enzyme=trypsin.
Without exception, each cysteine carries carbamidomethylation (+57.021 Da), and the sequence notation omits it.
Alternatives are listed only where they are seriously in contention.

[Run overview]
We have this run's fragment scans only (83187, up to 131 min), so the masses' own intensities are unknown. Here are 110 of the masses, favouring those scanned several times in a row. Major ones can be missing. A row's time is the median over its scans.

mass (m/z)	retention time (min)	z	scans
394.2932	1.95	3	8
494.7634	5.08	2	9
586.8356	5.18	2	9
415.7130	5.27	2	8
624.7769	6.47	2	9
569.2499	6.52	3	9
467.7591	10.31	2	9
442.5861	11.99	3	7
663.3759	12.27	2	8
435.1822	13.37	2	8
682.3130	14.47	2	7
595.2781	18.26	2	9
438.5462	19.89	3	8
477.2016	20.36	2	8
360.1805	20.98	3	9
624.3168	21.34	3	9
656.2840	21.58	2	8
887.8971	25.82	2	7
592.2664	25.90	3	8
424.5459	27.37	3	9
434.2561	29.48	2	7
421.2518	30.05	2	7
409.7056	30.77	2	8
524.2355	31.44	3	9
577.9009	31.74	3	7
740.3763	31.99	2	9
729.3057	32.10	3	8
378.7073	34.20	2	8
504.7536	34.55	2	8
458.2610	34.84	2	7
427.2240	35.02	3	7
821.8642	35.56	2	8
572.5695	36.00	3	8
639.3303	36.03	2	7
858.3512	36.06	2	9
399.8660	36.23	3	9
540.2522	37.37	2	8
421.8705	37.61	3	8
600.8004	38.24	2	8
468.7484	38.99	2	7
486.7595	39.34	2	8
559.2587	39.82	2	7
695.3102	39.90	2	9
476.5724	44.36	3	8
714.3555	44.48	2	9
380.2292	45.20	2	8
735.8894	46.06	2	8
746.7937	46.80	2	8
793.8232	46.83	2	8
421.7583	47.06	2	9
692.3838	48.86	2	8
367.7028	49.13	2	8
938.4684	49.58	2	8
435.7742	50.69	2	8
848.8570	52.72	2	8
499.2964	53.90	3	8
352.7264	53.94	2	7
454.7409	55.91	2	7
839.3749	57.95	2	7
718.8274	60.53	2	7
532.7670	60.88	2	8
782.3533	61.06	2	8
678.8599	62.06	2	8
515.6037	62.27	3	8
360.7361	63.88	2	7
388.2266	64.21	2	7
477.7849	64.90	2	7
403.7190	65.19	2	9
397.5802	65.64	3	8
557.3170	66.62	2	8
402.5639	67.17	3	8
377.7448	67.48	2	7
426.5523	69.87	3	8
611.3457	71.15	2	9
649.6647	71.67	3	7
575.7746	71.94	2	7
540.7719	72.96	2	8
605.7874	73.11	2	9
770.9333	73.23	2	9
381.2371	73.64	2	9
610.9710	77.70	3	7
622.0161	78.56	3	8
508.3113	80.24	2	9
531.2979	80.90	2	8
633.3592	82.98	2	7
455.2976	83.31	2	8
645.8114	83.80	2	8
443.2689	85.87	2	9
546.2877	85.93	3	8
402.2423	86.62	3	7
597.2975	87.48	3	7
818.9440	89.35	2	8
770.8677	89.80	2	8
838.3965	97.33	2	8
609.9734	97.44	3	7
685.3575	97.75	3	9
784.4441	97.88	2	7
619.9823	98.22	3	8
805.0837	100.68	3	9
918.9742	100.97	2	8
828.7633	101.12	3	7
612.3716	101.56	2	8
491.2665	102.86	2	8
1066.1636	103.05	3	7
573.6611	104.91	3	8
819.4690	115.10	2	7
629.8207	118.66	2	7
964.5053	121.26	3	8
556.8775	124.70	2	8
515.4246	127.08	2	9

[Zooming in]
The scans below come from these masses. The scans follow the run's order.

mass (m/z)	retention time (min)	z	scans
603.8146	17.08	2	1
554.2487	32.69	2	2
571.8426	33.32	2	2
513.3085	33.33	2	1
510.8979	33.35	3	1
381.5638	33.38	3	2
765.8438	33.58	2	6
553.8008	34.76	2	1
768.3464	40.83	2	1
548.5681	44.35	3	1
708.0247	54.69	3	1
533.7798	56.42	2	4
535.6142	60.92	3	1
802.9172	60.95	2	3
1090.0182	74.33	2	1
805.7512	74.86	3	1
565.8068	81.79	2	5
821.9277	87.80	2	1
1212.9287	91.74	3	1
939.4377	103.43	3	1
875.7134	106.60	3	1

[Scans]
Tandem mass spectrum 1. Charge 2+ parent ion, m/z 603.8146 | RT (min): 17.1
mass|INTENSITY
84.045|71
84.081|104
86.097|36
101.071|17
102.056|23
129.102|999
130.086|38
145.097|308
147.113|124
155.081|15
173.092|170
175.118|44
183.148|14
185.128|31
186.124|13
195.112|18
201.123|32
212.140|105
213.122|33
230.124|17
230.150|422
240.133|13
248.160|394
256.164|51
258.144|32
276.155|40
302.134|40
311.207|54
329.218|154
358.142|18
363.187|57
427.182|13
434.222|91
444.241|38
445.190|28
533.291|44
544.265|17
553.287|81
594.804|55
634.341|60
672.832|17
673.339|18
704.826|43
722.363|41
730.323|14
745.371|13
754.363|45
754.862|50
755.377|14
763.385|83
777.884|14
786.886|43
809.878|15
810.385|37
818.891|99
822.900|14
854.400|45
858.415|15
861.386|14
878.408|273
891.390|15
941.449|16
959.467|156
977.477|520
First choice: TKVDETVADTK, 99%
Assigned peaks: 84.045 -> imm. E-18, 84.081 -> imm. K-17, 102.056 -> imm. E, 129.102 -> y1-18, 130.086 -> y1-17, 147.113 -> y1, 201.123 -> int TV, 212.140 -> b2-18, 213.122 -> b2-17, 230.150 -> b2, 248.160 -> y2, 258.144 -> y5-18^2+, 311.207 -> b3-18, 329.218 -> b3, 363.187 -> y3, 434.222 -> y4, 444.241 -> b4, 445.190 -> int VDET, 533.291 -> y5, 553.287 -> y10^2+, 594.804 -> parent-18^2+, 634.341 -> y6, 745.371 -> y7-18, 763.385 -> y7, 861.386 -> y8-17, 878.408 -> y8, 941.449 -> b9-18, 959.467 -> b9, 977.477 -> y9

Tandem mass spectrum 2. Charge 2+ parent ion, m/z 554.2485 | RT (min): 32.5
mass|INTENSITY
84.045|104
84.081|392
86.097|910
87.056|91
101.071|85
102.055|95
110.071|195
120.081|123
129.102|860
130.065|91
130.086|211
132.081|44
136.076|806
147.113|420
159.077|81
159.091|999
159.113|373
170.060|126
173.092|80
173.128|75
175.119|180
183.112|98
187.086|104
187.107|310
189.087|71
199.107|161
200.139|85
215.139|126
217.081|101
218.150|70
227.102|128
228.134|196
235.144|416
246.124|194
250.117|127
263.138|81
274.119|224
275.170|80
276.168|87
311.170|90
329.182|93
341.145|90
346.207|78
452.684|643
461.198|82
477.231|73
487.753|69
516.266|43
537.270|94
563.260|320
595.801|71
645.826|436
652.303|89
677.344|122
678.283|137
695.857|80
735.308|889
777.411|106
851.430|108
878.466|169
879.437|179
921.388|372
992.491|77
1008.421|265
First choice: VSWGDGCAQK, 99%
Assigned peaks: 84.045 -> imm. Q-17, 84.081 -> imm. K-17, 101.071 -> imm. Q, 129.102 -> y1-18, 130.086 -> y1-17, 147.113 -> y1, 159.091 -> imm. W, 159.113 -> a2, 187.107 -> b2, 275.170 -> y2, 329.182 -> y3-17, 346.207 -> y3, 452.684 -> y8-17^2+, 461.198 -> y8^2+, 563.260 -> y5, 678.283 -> y6, 735.308 -> y7, 921.388 -> y8, 1008.421 -> y9

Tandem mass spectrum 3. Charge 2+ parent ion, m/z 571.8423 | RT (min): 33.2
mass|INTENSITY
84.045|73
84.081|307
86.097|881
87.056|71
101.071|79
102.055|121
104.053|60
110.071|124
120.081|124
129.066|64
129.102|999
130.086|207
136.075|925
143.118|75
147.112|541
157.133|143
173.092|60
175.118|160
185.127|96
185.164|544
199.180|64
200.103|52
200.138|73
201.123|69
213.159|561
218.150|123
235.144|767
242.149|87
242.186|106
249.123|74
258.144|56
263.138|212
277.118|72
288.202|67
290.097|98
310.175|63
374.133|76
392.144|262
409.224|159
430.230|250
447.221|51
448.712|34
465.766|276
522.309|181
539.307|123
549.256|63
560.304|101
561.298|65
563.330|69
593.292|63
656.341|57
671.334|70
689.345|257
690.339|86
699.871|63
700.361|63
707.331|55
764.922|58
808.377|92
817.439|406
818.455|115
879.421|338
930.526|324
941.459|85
First choice: VLIKEINGEK, 99%
Assigned peaks: 84.045 -> imm. E-18, 84.081 -> imm. K-17, 86.097 -> imm. L/I, 87.056 -> imm. N, 102.055 -> imm. E, 129.102 -> y1-18, 130.086 -> y1-17, 147.112 -> y1, 185.164 -> a2, 213.159 -> b2, 258.144 -> y2-18, 409.224 -> y7^2+, 447.221 -> y4, 465.766 -> y8^2+, 522.309 -> y9^2+, 560.304 -> y5, 563.330 -> parent-17^2+, 671.334 -> y6-18, 689.345 -> y6, 817.439 -> y7, 930.526 -> y8

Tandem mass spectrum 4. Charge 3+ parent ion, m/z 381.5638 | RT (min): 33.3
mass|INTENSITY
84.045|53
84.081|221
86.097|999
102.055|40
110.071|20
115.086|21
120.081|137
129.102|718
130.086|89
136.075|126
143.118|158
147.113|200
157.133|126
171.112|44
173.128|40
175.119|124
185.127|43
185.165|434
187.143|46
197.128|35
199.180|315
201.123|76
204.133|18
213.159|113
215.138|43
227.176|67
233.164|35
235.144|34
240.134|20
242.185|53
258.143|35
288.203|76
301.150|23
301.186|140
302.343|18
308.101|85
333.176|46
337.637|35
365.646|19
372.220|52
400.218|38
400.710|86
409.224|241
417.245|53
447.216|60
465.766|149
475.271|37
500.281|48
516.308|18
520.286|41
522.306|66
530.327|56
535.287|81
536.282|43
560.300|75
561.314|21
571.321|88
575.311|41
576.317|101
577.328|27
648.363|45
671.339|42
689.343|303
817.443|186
The same neutral mass as scan 3, in a different charge state and at about the same time. The peaks in common include scan 3's y1, y4, y5, y6, y7, y7^2+, y8^2+ and y9^2+.
First choice: VLIKEINGEK, 99%
Assigned peaks: 84.045 -> imm. E-18, 84.081 -> imm. K-17, 86.097 -> imm. L/I, 102.055 -> imm. E, 129.102 -> y1-18, 130.086 -> y1-17, 147.113 -> y1, 185.165 -> a2, 199.180 -> int LI-28, 213.159 -> b2, 227.176 -> int LI, 242.185 -> int IK, 258.143 -> y2-18, 333.176 -> y3, 400.218 -> y7-18^2+, 400.710 -> y7-17^2+, 409.224 -> y7^2+, 447.216 -> y4, 465.766 -> y8^2+, 522.306 -> y9^2+, 560.300 -> y5, 671.339 -> y6-18, 689.343 -> y6, 817.443 -> y7

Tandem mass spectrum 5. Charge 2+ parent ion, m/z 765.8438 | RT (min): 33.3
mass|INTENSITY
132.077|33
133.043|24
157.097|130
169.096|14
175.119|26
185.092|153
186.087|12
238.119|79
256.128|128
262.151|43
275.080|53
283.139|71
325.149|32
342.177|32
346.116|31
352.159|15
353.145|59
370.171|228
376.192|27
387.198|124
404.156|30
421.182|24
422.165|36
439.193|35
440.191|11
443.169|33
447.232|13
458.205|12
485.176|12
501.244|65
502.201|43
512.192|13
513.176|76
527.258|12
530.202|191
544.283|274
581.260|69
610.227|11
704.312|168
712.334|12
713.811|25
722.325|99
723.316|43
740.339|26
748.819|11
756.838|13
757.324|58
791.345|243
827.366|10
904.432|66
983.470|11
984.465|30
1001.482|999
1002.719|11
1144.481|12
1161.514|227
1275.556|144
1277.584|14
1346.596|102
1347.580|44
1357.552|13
First choice: SPANCPLSCPANSR, 99%
Assigned peaks: 133.043 -> imm. C(cam), 157.097 -> a2, 169.096 -> int PA, 175.119 -> y1, 185.092 -> b2, 186.087 -> int AN, 238.119 -> b3-18, 256.128 -> b3, 262.151 -> y2, 275.080 -> int NC, 283.139 -> int PAN, 342.177 -> a4, 346.116 -> int ANC, 352.159 -> b4-18, 353.145 -> b4-17, 370.171 -> b4, 376.192 -> y3, 443.169 -> int PANC, 447.232 -> y4, 458.205 -> int CPLS, 501.244 -> y9^2+, 512.192 -> b5-18, 513.176 -> b5-17, 527.258 -> y5-17, 530.202 -> b5, 544.283 -> y5, 581.260 -> y10^2+, 610.227 -> b6-17, 704.312 -> y6, 713.811 -> y13-17^2+, 722.325 -> y13^2+, 723.316 -> b7-17, 740.339 -> b7, 756.838 -> parent-18^2+, 757.324 -> parent-17^2+, 791.345 -> y7, 827.366 -> b8, 904.432 -> y8, 983.470 -> y9-18, 1001.482 -> y9, 1144.481 -> y10-17, 1161.514 -> y10, 1275.556 -> y11, 1346.596 -> y12

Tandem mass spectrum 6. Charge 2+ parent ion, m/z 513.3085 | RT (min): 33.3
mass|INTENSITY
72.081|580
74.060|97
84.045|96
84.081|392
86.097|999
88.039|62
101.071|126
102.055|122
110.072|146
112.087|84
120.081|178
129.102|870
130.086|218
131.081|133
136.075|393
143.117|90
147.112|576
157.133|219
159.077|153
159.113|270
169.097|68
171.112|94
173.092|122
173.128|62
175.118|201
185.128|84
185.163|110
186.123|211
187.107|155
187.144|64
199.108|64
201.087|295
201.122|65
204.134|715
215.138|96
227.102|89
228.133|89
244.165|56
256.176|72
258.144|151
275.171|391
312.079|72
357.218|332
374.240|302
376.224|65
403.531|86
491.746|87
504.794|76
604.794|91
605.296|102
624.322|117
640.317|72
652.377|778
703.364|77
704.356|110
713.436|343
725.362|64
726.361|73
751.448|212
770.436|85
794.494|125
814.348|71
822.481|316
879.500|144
First choice: RVPLADVAGK, 99%
Assigned peaks: 72.081 -> imm. V, 84.081 -> imm. K-17, 86.097 -> imm. L/I, 88.039 -> imm. D, 112.087 -> imm. R-17, 129.102 -> y1-18, 130.086 -> y1-17, 143.117 -> int VA-28, 147.112 -> y1, 157.133 -> int LA-28, 171.112 -> int VA, 185.128 -> int LA, 186.123 -> y2-18, 187.107 -> y2-17, 204.134 -> y2, 228.133 -> int VAG, 256.176 -> b2, 258.144 -> y3-17, 275.171 -> y3, 357.218 -> y4-17, 374.240 -> y4, 376.224 -> b7^2+, 504.794 -> parent-17^2+, 652.377 -> b6, 751.448 -> b7, 770.436 -> y8, 822.481 -> b8, 879.500 -> b9

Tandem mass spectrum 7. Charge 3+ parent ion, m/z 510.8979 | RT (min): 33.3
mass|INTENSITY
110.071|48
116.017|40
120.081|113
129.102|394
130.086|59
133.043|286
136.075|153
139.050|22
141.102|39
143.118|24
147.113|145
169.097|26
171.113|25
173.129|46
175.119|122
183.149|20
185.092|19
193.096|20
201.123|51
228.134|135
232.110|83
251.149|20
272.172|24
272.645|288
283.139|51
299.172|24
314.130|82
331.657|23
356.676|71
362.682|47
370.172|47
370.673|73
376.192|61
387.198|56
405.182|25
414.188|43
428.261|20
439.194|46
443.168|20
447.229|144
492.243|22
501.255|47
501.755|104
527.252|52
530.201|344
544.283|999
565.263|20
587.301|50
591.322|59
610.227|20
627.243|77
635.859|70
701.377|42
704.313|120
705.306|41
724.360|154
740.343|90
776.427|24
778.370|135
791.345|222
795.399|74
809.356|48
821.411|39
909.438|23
Same neutral mass as scan 5, in a different charge state and at about the same time. Shared peaks include that scan's b5, b7, y1, y3, y4, y5, y6 and y7.
First choice: SPANCPLSCPANSR, 98%
Assigned peaks: 133.043 -> imm. C(cam), 141.102 -> int PA-28, 169.097 -> int PA, 173.129 -> int LS-28, 175.119 -> y1, 185.092 -> b2, 201.123 -> int LS, 228.134 -> a3, 272.645 -> y5^2+, 283.139 -> int PAN, 370.172 -> b4, 376.192 -> y3, 443.168 -> int PANC, 447.229 -> y4, 492.243 -> y9-18^2+, 527.252 -> y5-17, 530.201 -> b5, 544.283 -> y5, 610.227 -> b6-17, 704.313 -> y6, 740.343 -> b7, 791.345 -> y7, 809.356 -> b8-18

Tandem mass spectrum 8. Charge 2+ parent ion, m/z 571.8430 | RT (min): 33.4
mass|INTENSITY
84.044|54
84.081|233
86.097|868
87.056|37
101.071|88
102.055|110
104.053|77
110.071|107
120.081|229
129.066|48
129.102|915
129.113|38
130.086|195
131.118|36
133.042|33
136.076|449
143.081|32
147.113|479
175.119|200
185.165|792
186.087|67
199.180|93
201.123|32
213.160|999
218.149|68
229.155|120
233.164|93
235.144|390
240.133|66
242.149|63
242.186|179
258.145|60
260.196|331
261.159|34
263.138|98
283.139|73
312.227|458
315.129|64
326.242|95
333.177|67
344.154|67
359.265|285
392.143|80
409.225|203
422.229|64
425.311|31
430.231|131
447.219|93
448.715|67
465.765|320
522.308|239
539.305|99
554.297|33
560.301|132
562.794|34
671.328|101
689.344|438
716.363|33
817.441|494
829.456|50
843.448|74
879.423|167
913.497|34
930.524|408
Same precursor as scan 3 and at about the same time. Recurring here: that scan's y4, y5, y6, y7, y7^2+, y8, y8^2+ and y9^2+.
First choice: VLIKEINGEK, 99%
Assigned peaks: 84.044 -> imm. E-18, 84.081 -> imm. K-17, 86.097 -> imm. L/I, 87.056 -> imm. N, 102.055 -> imm. E, 129.102 -> y1-18, 130.086 -> y1-17, 147.113 -> y1, 185.165 -> a2, 213.160 -> b2, 242.186 -> int IK, 258.145 -> y2-18, 326.242 -> b3, 333.177 -> y3, 409.225 -> y7^2+, 447.219 -> y4, 465.765 -> y8^2+, 522.308 -> y9^2+, 560.301 -> y5, 689.344 -> y6, 817.441 -> y7, 913.497 -> y8-17, 930.524 -> y8

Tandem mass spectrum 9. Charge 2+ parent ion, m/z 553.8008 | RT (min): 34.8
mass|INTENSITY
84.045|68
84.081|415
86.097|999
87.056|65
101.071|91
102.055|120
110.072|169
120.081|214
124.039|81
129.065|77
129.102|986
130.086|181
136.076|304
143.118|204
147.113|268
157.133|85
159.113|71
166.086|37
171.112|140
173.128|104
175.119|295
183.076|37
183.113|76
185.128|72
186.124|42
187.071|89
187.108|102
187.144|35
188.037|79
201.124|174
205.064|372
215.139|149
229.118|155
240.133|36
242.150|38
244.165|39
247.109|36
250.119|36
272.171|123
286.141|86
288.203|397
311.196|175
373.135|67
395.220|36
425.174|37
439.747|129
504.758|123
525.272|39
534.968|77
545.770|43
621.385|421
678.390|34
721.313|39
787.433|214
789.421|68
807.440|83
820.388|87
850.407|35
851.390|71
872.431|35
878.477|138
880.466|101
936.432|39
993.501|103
First choice: LDAGEPHVIR, 99%
Assigned peaks: 84.045 -> imm. E-18, 86.097 -> imm. L/I, 102.055 -> imm. E, 110.072 -> imm. H, 175.119 -> y1, 201.124 -> a2, 229.118 -> b2, 288.203 -> y2, 311.196 -> y5^2+, 373.135 -> int DAGE, 395.220 -> y7-18^2+, 439.747 -> y8^2+, 621.385 -> y5, 807.440 -> y7, 878.477 -> y8, 993.501 -> y9

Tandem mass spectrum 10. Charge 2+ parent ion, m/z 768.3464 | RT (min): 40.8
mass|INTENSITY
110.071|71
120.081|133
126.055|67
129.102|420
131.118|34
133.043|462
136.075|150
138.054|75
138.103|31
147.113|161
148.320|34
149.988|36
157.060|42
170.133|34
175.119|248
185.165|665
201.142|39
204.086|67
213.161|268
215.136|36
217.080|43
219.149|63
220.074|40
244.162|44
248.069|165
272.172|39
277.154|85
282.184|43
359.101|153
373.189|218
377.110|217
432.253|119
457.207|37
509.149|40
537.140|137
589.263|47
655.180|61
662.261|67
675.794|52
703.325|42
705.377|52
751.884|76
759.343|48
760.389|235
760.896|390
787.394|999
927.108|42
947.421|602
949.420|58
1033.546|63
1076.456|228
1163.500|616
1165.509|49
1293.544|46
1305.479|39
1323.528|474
First choice: VICSECPEESAVR, 99%
Assigned peaks: 133.043 -> imm. C(cam), 175.119 -> y1, 185.165 -> a2, 213.161 -> b2, 217.080 -> int SE, 220.074 -> int CS-28, 248.069 -> int CS, 359.101 -> int CSE-18, 373.189 -> b3, 377.110 -> int CSE, 432.253 -> y4, 537.140 -> int CSEC, 589.263 -> b5, 662.261 -> y11^2+, 759.343 -> parent-18^2+, 787.394 -> y7, 947.421 -> y8, 1076.456 -> y9, 1163.500 -> y10, 1323.528 -> y11

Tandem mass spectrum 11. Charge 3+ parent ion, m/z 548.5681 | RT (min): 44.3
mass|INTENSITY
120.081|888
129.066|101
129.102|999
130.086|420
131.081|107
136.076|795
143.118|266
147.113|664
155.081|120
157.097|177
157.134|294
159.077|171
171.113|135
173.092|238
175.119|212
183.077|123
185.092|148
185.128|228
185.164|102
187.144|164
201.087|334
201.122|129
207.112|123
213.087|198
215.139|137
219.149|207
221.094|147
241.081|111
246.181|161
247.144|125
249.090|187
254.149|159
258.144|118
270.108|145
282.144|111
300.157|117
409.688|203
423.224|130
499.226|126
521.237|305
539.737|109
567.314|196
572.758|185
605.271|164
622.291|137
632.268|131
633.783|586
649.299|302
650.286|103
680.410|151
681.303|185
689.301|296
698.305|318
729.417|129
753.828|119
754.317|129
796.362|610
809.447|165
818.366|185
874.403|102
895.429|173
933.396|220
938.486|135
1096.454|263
First choice: M[+15.9949]TEGIYDHEEFEK, 99%
Assigned peaks: 120.081 -> imm. F, 129.102 -> y1-18, 130.086 -> y1-17, 136.076 -> imm. Y, 147.113 -> y1, 185.092 -> b2-64, 221.094 -> a2, 249.090 -> b2, 258.144 -> y2-18, 282.144 -> int EGI-18, 300.157 -> int EGI, 409.688 -> y6^2+, 423.224 -> y3, 605.271 -> y9^2+, 633.783 -> y10^2+, 681.303 -> y5, 689.301 -> y11-18^2+, 698.305 -> y11^2+, 818.366 -> y6, 933.396 -> y7, 1096.454 -> y8

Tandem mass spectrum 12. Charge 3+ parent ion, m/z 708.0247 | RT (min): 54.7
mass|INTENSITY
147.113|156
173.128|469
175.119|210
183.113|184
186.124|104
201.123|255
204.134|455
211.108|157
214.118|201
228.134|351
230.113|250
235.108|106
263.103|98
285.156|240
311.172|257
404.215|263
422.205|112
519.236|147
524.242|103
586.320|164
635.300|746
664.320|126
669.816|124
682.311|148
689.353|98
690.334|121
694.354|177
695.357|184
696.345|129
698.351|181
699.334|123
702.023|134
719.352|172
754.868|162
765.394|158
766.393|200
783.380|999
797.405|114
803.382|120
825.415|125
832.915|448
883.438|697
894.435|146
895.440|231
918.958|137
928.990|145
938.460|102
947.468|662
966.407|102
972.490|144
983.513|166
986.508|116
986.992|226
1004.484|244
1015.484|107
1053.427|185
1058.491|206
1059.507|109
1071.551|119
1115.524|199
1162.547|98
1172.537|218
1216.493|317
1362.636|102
First choice: LNGATVGAVANRSEVYDAEGK with an M+1 precursor, 99%
Assigned peaks: 147.113 -> y1, 173.128 -> int TV-28, 183.113 -> int TV-18, 186.124 -> y2-18, 201.123 -> int TV, 204.134 -> y2, 211.108 -> b2-17, 228.134 -> b2, 230.113 -> int GAT, 285.156 -> b3, 404.215 -> y4, 519.236 -> y5, 669.816 -> y12^2+, 719.352 -> y13^2+, 754.868 -> y14^2+, 783.380 -> y15^2+, 832.915 -> y16^2+, 883.438 -> y17^2+, 918.958 -> y18^2+, 938.460 -> y19-18^2+, 947.468 -> y19^2+, 1004.484 -> y20^2+

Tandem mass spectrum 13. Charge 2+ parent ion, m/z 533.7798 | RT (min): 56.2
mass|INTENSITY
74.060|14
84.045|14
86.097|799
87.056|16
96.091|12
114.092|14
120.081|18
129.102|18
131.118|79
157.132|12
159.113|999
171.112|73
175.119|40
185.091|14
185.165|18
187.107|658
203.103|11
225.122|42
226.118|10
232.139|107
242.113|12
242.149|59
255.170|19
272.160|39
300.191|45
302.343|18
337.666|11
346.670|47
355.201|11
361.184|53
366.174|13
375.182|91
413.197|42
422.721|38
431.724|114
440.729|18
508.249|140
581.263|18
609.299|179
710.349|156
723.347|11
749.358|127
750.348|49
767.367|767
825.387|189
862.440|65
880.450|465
First choice: SVIGTTFEGR, 99%
Assigned peaks: 74.060 -> imm. T, 84.045 -> imm. E-18, 86.097 -> imm. L/I, 120.081 -> imm. F, 159.113 -> a2, 171.112 -> int IG, 175.119 -> y1, 185.091 -> int TT-18, 187.107 -> b2, 203.103 -> int TT, 232.139 -> y2, 272.160 -> int IGT, 300.191 -> b3, 346.670 -> y6-18^2+, 361.184 -> y3, 375.182 -> y7-18^2+, 431.724 -> y8-18^2+, 440.729 -> y8^2+, 508.249 -> y4, 609.299 -> y5, 710.349 -> y6, 749.358 -> y7-18, 767.367 -> y7, 862.440 -> y8-18, 880.450 -> y8

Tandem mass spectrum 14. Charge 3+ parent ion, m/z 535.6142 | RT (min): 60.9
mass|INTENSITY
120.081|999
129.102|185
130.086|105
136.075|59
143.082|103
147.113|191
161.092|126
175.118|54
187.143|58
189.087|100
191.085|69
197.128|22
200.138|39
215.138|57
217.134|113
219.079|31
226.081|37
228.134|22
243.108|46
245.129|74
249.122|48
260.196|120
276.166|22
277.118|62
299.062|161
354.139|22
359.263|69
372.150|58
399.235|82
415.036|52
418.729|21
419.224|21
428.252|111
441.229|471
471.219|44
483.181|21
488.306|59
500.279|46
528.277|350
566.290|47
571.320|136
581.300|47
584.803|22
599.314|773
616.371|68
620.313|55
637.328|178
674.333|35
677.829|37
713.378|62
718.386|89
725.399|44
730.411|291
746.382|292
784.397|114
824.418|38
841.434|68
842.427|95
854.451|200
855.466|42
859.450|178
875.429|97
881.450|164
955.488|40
First choice: RLEEAFENQEVLK, 99%
Assigned peaks: 120.081 -> imm. F, 129.102 -> y1-18, 130.086 -> y1-17, 147.113 -> y1, 243.108 -> int NQ, 249.122 -> int FE-28, 260.196 -> y2, 277.118 -> int FE, 354.139 -> int ENQ-18, 359.263 -> y3, 372.150 -> int ENQ, 399.235 -> b3, 471.219 -> int NQEV, 488.306 -> y4, 500.279 -> a4, 528.277 -> b4, 571.320 -> a5, 581.300 -> b5-18, 599.314 -> b5, 616.371 -> y5, 713.378 -> y6-17, 718.386 -> a6, 730.411 -> y6, 746.382 -> b6, 841.434 -> y7-18, 842.427 -> y7-17, 859.450 -> y7, 875.429 -> b7

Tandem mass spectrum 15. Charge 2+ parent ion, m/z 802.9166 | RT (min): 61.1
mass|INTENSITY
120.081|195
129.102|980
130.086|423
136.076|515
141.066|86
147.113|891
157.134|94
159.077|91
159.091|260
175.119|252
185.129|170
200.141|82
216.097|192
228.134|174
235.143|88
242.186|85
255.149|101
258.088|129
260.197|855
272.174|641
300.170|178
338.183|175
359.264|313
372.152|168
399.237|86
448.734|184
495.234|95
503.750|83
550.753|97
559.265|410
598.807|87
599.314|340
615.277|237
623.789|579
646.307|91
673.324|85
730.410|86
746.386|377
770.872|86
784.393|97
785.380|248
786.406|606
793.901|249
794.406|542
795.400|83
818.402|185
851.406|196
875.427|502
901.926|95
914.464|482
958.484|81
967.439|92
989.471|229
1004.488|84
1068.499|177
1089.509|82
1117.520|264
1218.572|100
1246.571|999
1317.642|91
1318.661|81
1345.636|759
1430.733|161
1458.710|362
The same neutral mass as scan 14, in a different charge state and at about the same time. Recurring here: scan 14's b3, b5, b6, b7, y1, y2, y3 and y6.
First choice: RLEEAFENQEVLK, 99%
Assigned peaks: 120.081 -> imm. F, 129.102 -> y1-18, 130.086 -> y1-17, 147.113 -> y1, 242.186 -> y2-18, 260.197 -> y2, 359.264 -> y3, 372.152 -> int ENQ, 399.237 -> b3, 495.234 -> b8^2+, 550.753 -> b9-17^2+, 559.265 -> b9^2+, 599.314 -> b5, 615.277 -> b10-17^2+, 623.789 -> b10^2+, 673.324 -> b11^2+, 730.410 -> y6, 746.386 -> b6, 794.406 -> parent-17^2+, 875.427 -> b7, 989.471 -> b8, 1117.520 -> b9, 1218.572 -> a10, 1246.571 -> b10, 1317.642 -> y11-18, 1345.636 -> b11, 1430.733 -> y12-18, 1458.710 -> b12

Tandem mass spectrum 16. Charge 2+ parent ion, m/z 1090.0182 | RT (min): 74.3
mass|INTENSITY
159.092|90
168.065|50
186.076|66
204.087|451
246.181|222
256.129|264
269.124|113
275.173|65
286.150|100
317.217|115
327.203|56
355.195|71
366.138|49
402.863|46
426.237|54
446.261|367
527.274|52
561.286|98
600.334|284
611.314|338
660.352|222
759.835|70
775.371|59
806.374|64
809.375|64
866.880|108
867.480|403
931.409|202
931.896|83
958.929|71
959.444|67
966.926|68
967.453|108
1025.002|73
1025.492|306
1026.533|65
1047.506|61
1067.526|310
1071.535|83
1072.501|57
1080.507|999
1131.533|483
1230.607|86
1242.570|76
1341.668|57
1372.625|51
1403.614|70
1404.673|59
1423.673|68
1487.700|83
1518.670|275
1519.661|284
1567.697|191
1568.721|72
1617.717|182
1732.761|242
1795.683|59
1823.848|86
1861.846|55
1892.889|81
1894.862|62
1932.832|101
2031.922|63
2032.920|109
First choice: ERPIDENLGSYEDVDEAVK with an M+1 precursor, 99%
Assigned peaks: 246.181 -> y2, 269.124 -> b2-17, 286.150 -> b2, 317.217 -> y3, 446.261 -> y4, 561.286 -> y5, 611.314 -> b5, 660.352 -> y6, 759.835 -> b13^2+, 775.371 -> y7, 809.375 -> b14^2+, 866.880 -> b15^2+, 931.409 -> b16^2+, 966.926 -> b17^2+, 1025.002 -> y18^2+, 1080.507 -> parent-18^2+, 1518.670 -> b13, 1519.661 -> b13 M+1, 1567.697 -> y14, 1617.717 -> b14, 1732.761 -> b15, 1861.846 -> b16, 1892.889 -> y17, 1932.832 -> b17, 2031.922 -> b18, 2032.920 -> b18 M+1

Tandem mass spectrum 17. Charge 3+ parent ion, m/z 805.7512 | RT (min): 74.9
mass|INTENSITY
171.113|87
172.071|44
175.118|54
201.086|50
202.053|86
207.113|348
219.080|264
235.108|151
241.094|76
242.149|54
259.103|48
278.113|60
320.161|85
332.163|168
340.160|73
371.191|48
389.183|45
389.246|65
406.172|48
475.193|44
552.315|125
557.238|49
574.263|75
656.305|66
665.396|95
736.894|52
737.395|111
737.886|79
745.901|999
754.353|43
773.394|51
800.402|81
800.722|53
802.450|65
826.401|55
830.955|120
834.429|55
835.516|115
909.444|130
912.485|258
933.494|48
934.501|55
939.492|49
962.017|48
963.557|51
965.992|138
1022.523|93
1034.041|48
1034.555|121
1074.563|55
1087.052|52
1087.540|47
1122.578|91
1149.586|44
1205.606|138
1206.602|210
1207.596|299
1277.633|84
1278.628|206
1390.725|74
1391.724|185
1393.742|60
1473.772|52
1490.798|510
First choice: AVAELLNDADEAKVEEEKTAIR with an M+1 precursor, 90%
Assigned peaks: 171.113 -> b2, 175.118 -> y1, 242.149 -> b3, 371.191 -> b4, 909.444 -> y16^2+, 965.992 -> y17^2+, 1022.523 -> y18^2+, 1074.563 -> y9, 1087.052 -> y19^2+, 1122.578 -> y20^2+

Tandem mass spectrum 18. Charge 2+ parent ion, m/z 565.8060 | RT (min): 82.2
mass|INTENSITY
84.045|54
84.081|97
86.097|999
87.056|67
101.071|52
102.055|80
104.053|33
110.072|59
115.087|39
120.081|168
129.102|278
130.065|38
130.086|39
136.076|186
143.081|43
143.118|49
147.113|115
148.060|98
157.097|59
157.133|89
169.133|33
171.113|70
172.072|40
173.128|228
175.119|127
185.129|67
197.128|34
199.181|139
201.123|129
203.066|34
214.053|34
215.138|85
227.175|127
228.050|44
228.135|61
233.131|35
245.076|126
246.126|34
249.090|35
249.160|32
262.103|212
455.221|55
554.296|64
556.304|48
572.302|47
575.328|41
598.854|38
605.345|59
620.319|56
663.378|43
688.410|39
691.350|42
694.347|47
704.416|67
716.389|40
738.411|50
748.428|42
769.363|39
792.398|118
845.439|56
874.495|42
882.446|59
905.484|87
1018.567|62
First choice: AANDALWTLR, 90%
Assigned peaks: 86.097 -> imm. L/I, 87.056 -> imm. N, 115.087 -> a2, 143.081 -> b2, 175.119 -> y1, 575.328 -> y4, 688.410 -> y5

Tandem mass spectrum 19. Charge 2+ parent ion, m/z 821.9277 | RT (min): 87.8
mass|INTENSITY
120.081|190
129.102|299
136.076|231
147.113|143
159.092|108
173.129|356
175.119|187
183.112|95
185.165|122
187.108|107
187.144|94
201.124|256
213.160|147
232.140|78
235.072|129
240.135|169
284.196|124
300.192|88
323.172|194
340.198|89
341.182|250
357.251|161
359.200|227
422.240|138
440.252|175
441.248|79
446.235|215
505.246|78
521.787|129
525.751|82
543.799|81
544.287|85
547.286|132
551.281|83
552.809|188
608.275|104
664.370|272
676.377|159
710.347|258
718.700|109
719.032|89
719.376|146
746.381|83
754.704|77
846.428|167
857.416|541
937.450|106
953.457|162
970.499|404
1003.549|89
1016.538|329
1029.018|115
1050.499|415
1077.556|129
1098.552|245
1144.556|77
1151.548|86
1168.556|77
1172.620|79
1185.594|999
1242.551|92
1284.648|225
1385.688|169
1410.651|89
First choice: GTVTVSQIFYTSPSR, 99%
Assigned peaks: 120.081 -> imm. F, 136.076 -> imm. Y, 173.129 -> int TV-28, 175.119 -> y1, 183.112 -> int TV-18, 187.108 -> int VS, 201.124 -> int TV, 240.135 -> b3-18, 300.192 -> int VTV, 341.182 -> b4-18, 359.200 -> y3, 440.252 -> b5-18, 446.235 -> y4, 547.286 -> y5, 710.347 -> y6, 857.416 -> y7, 953.457 -> y8-17, 970.499 -> y8, 1098.552 -> y9, 1168.556 -> y10-17, 1185.594 -> y10, 1284.648 -> b12, 1385.688 -> y12

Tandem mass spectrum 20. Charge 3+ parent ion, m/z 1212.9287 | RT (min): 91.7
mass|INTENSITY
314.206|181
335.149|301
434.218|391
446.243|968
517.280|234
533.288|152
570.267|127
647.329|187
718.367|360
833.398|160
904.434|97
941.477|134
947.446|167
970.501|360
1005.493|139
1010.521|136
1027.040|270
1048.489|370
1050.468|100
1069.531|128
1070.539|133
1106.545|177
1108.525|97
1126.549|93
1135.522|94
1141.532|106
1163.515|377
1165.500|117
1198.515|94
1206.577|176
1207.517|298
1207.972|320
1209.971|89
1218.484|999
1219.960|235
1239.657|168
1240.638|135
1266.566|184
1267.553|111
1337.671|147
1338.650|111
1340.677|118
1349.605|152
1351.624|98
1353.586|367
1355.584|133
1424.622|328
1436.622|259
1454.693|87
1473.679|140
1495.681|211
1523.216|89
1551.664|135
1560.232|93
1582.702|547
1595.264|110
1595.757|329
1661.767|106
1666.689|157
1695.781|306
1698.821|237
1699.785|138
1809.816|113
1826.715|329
First choice: TIVYNVNHQGLTNEDKIISAASCTTNCLAPMAK with an M+2 precursor, 95%
Assigned peaks: 314.206 -> b3, 446.243 -> y4, 517.280 -> y5, 904.434 -> y8, 941.477 -> b8, 970.501 -> b17^2+, 1005.493 -> y9, 1027.040 -> b18^2+, 1069.531 -> b9, 1070.539 -> b19^2+, 1106.545 -> y10, 1126.549 -> b10, 1206.577 -> parent-17^3+, 1239.657 -> b11, 1266.566 -> y11, 1338.650 -> y25-18^2+, 1340.677 -> b12, 1353.586 -> y12, 1424.622 -> y13, 1495.681 -> y14, 1582.702 -> y15, 1595.264 -> b29^2+, 1595.757 -> b29^2+ M+1, 1695.781 -> y16, 1698.821 -> b15

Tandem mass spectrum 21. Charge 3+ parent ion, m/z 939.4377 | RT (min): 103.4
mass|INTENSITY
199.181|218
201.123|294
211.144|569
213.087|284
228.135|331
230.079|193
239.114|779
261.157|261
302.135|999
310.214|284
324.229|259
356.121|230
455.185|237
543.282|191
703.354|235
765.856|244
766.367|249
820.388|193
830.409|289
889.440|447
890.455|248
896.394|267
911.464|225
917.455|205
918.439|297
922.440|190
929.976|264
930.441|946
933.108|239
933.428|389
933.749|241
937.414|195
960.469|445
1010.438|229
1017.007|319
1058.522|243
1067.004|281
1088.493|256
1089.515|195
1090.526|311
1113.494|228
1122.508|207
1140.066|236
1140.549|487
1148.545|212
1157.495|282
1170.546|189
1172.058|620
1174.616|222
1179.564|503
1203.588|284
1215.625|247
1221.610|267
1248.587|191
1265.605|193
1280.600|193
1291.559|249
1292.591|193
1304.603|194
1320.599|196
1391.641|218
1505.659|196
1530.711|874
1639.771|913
First choice: GGDGSVYM[+15.9949]LNFKPETDQAWQDLAEK with an M+1 precursor, 99%
Assigned peaks: 230.079 -> b3, 356.121 -> b5-18, 455.185 -> b6-18, 703.354 -> y6, 765.856 -> y13^2+, 889.440 -> y7, 896.394 -> b9, 933.108 -> parent-18^3+, 933.428 -> parent-17^3+, 960.469 -> y8, 1010.438 -> b10, 1017.007 -> y17^2+, 1058.522 -> y18-64^2+, 1090.526 -> y18^2+, 1157.495 -> b11, 1172.058 -> y19^2+, 1203.588 -> y10, 1221.610 -> y20^2+, 1304.603 -> y11, 1530.711 -> y13

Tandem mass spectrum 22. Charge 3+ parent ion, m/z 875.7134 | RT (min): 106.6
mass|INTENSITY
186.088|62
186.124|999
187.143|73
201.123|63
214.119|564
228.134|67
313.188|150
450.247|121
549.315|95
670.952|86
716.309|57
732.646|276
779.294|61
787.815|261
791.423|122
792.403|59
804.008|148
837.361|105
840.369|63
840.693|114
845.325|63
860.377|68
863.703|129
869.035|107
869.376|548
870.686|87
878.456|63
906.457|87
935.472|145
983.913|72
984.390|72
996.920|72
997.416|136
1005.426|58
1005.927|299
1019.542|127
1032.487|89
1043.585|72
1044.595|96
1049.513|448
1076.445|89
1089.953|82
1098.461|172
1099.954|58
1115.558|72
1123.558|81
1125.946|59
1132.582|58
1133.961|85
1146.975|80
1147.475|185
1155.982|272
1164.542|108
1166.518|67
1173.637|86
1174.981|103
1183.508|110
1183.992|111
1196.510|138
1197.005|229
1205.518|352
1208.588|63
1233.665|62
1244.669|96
First choice: no confident match

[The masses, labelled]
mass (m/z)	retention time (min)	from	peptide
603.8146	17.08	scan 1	TKVDETVADTK
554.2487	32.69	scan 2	VSWGDGCAQK
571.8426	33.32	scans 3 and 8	VLIKEINGEK
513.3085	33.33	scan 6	RVPLADVAGK
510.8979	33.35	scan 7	SPANCPLSCPANSR
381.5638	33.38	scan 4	VLIKEINGEK
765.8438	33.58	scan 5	SPANCPLSCPANSR
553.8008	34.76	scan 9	LDAGEPHVIR
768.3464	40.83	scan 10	VICSECPEESAVR
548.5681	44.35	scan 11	M[+15.9949]TEGIYDHEEFEK
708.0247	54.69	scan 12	LNGATVGAVANRSEVYDAEGK with an M+1 precursor
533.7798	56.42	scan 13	SVIGTTFEGR
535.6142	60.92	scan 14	RLEEAFENQEVLK
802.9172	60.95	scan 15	RLEEAFENQEVLK
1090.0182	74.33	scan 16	ERPIDENLGSYEDVDEAVK with an M+1 precursor
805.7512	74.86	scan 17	AVAELLNDADEAKVEEEKTAIR with an M+1 precursor
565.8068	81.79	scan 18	AANDALWTLR
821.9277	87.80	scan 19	GTVTVSQIFYTSPSR
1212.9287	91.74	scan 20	TIVYNVNHQGLTNEDKIISAASCTTNCLAPMAK with an M+2 precursor
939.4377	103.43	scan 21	GGDGSVYM[+15.9949]LNFKPETDQAWQDLAEK with an M+1 precursor
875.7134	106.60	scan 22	unlabelled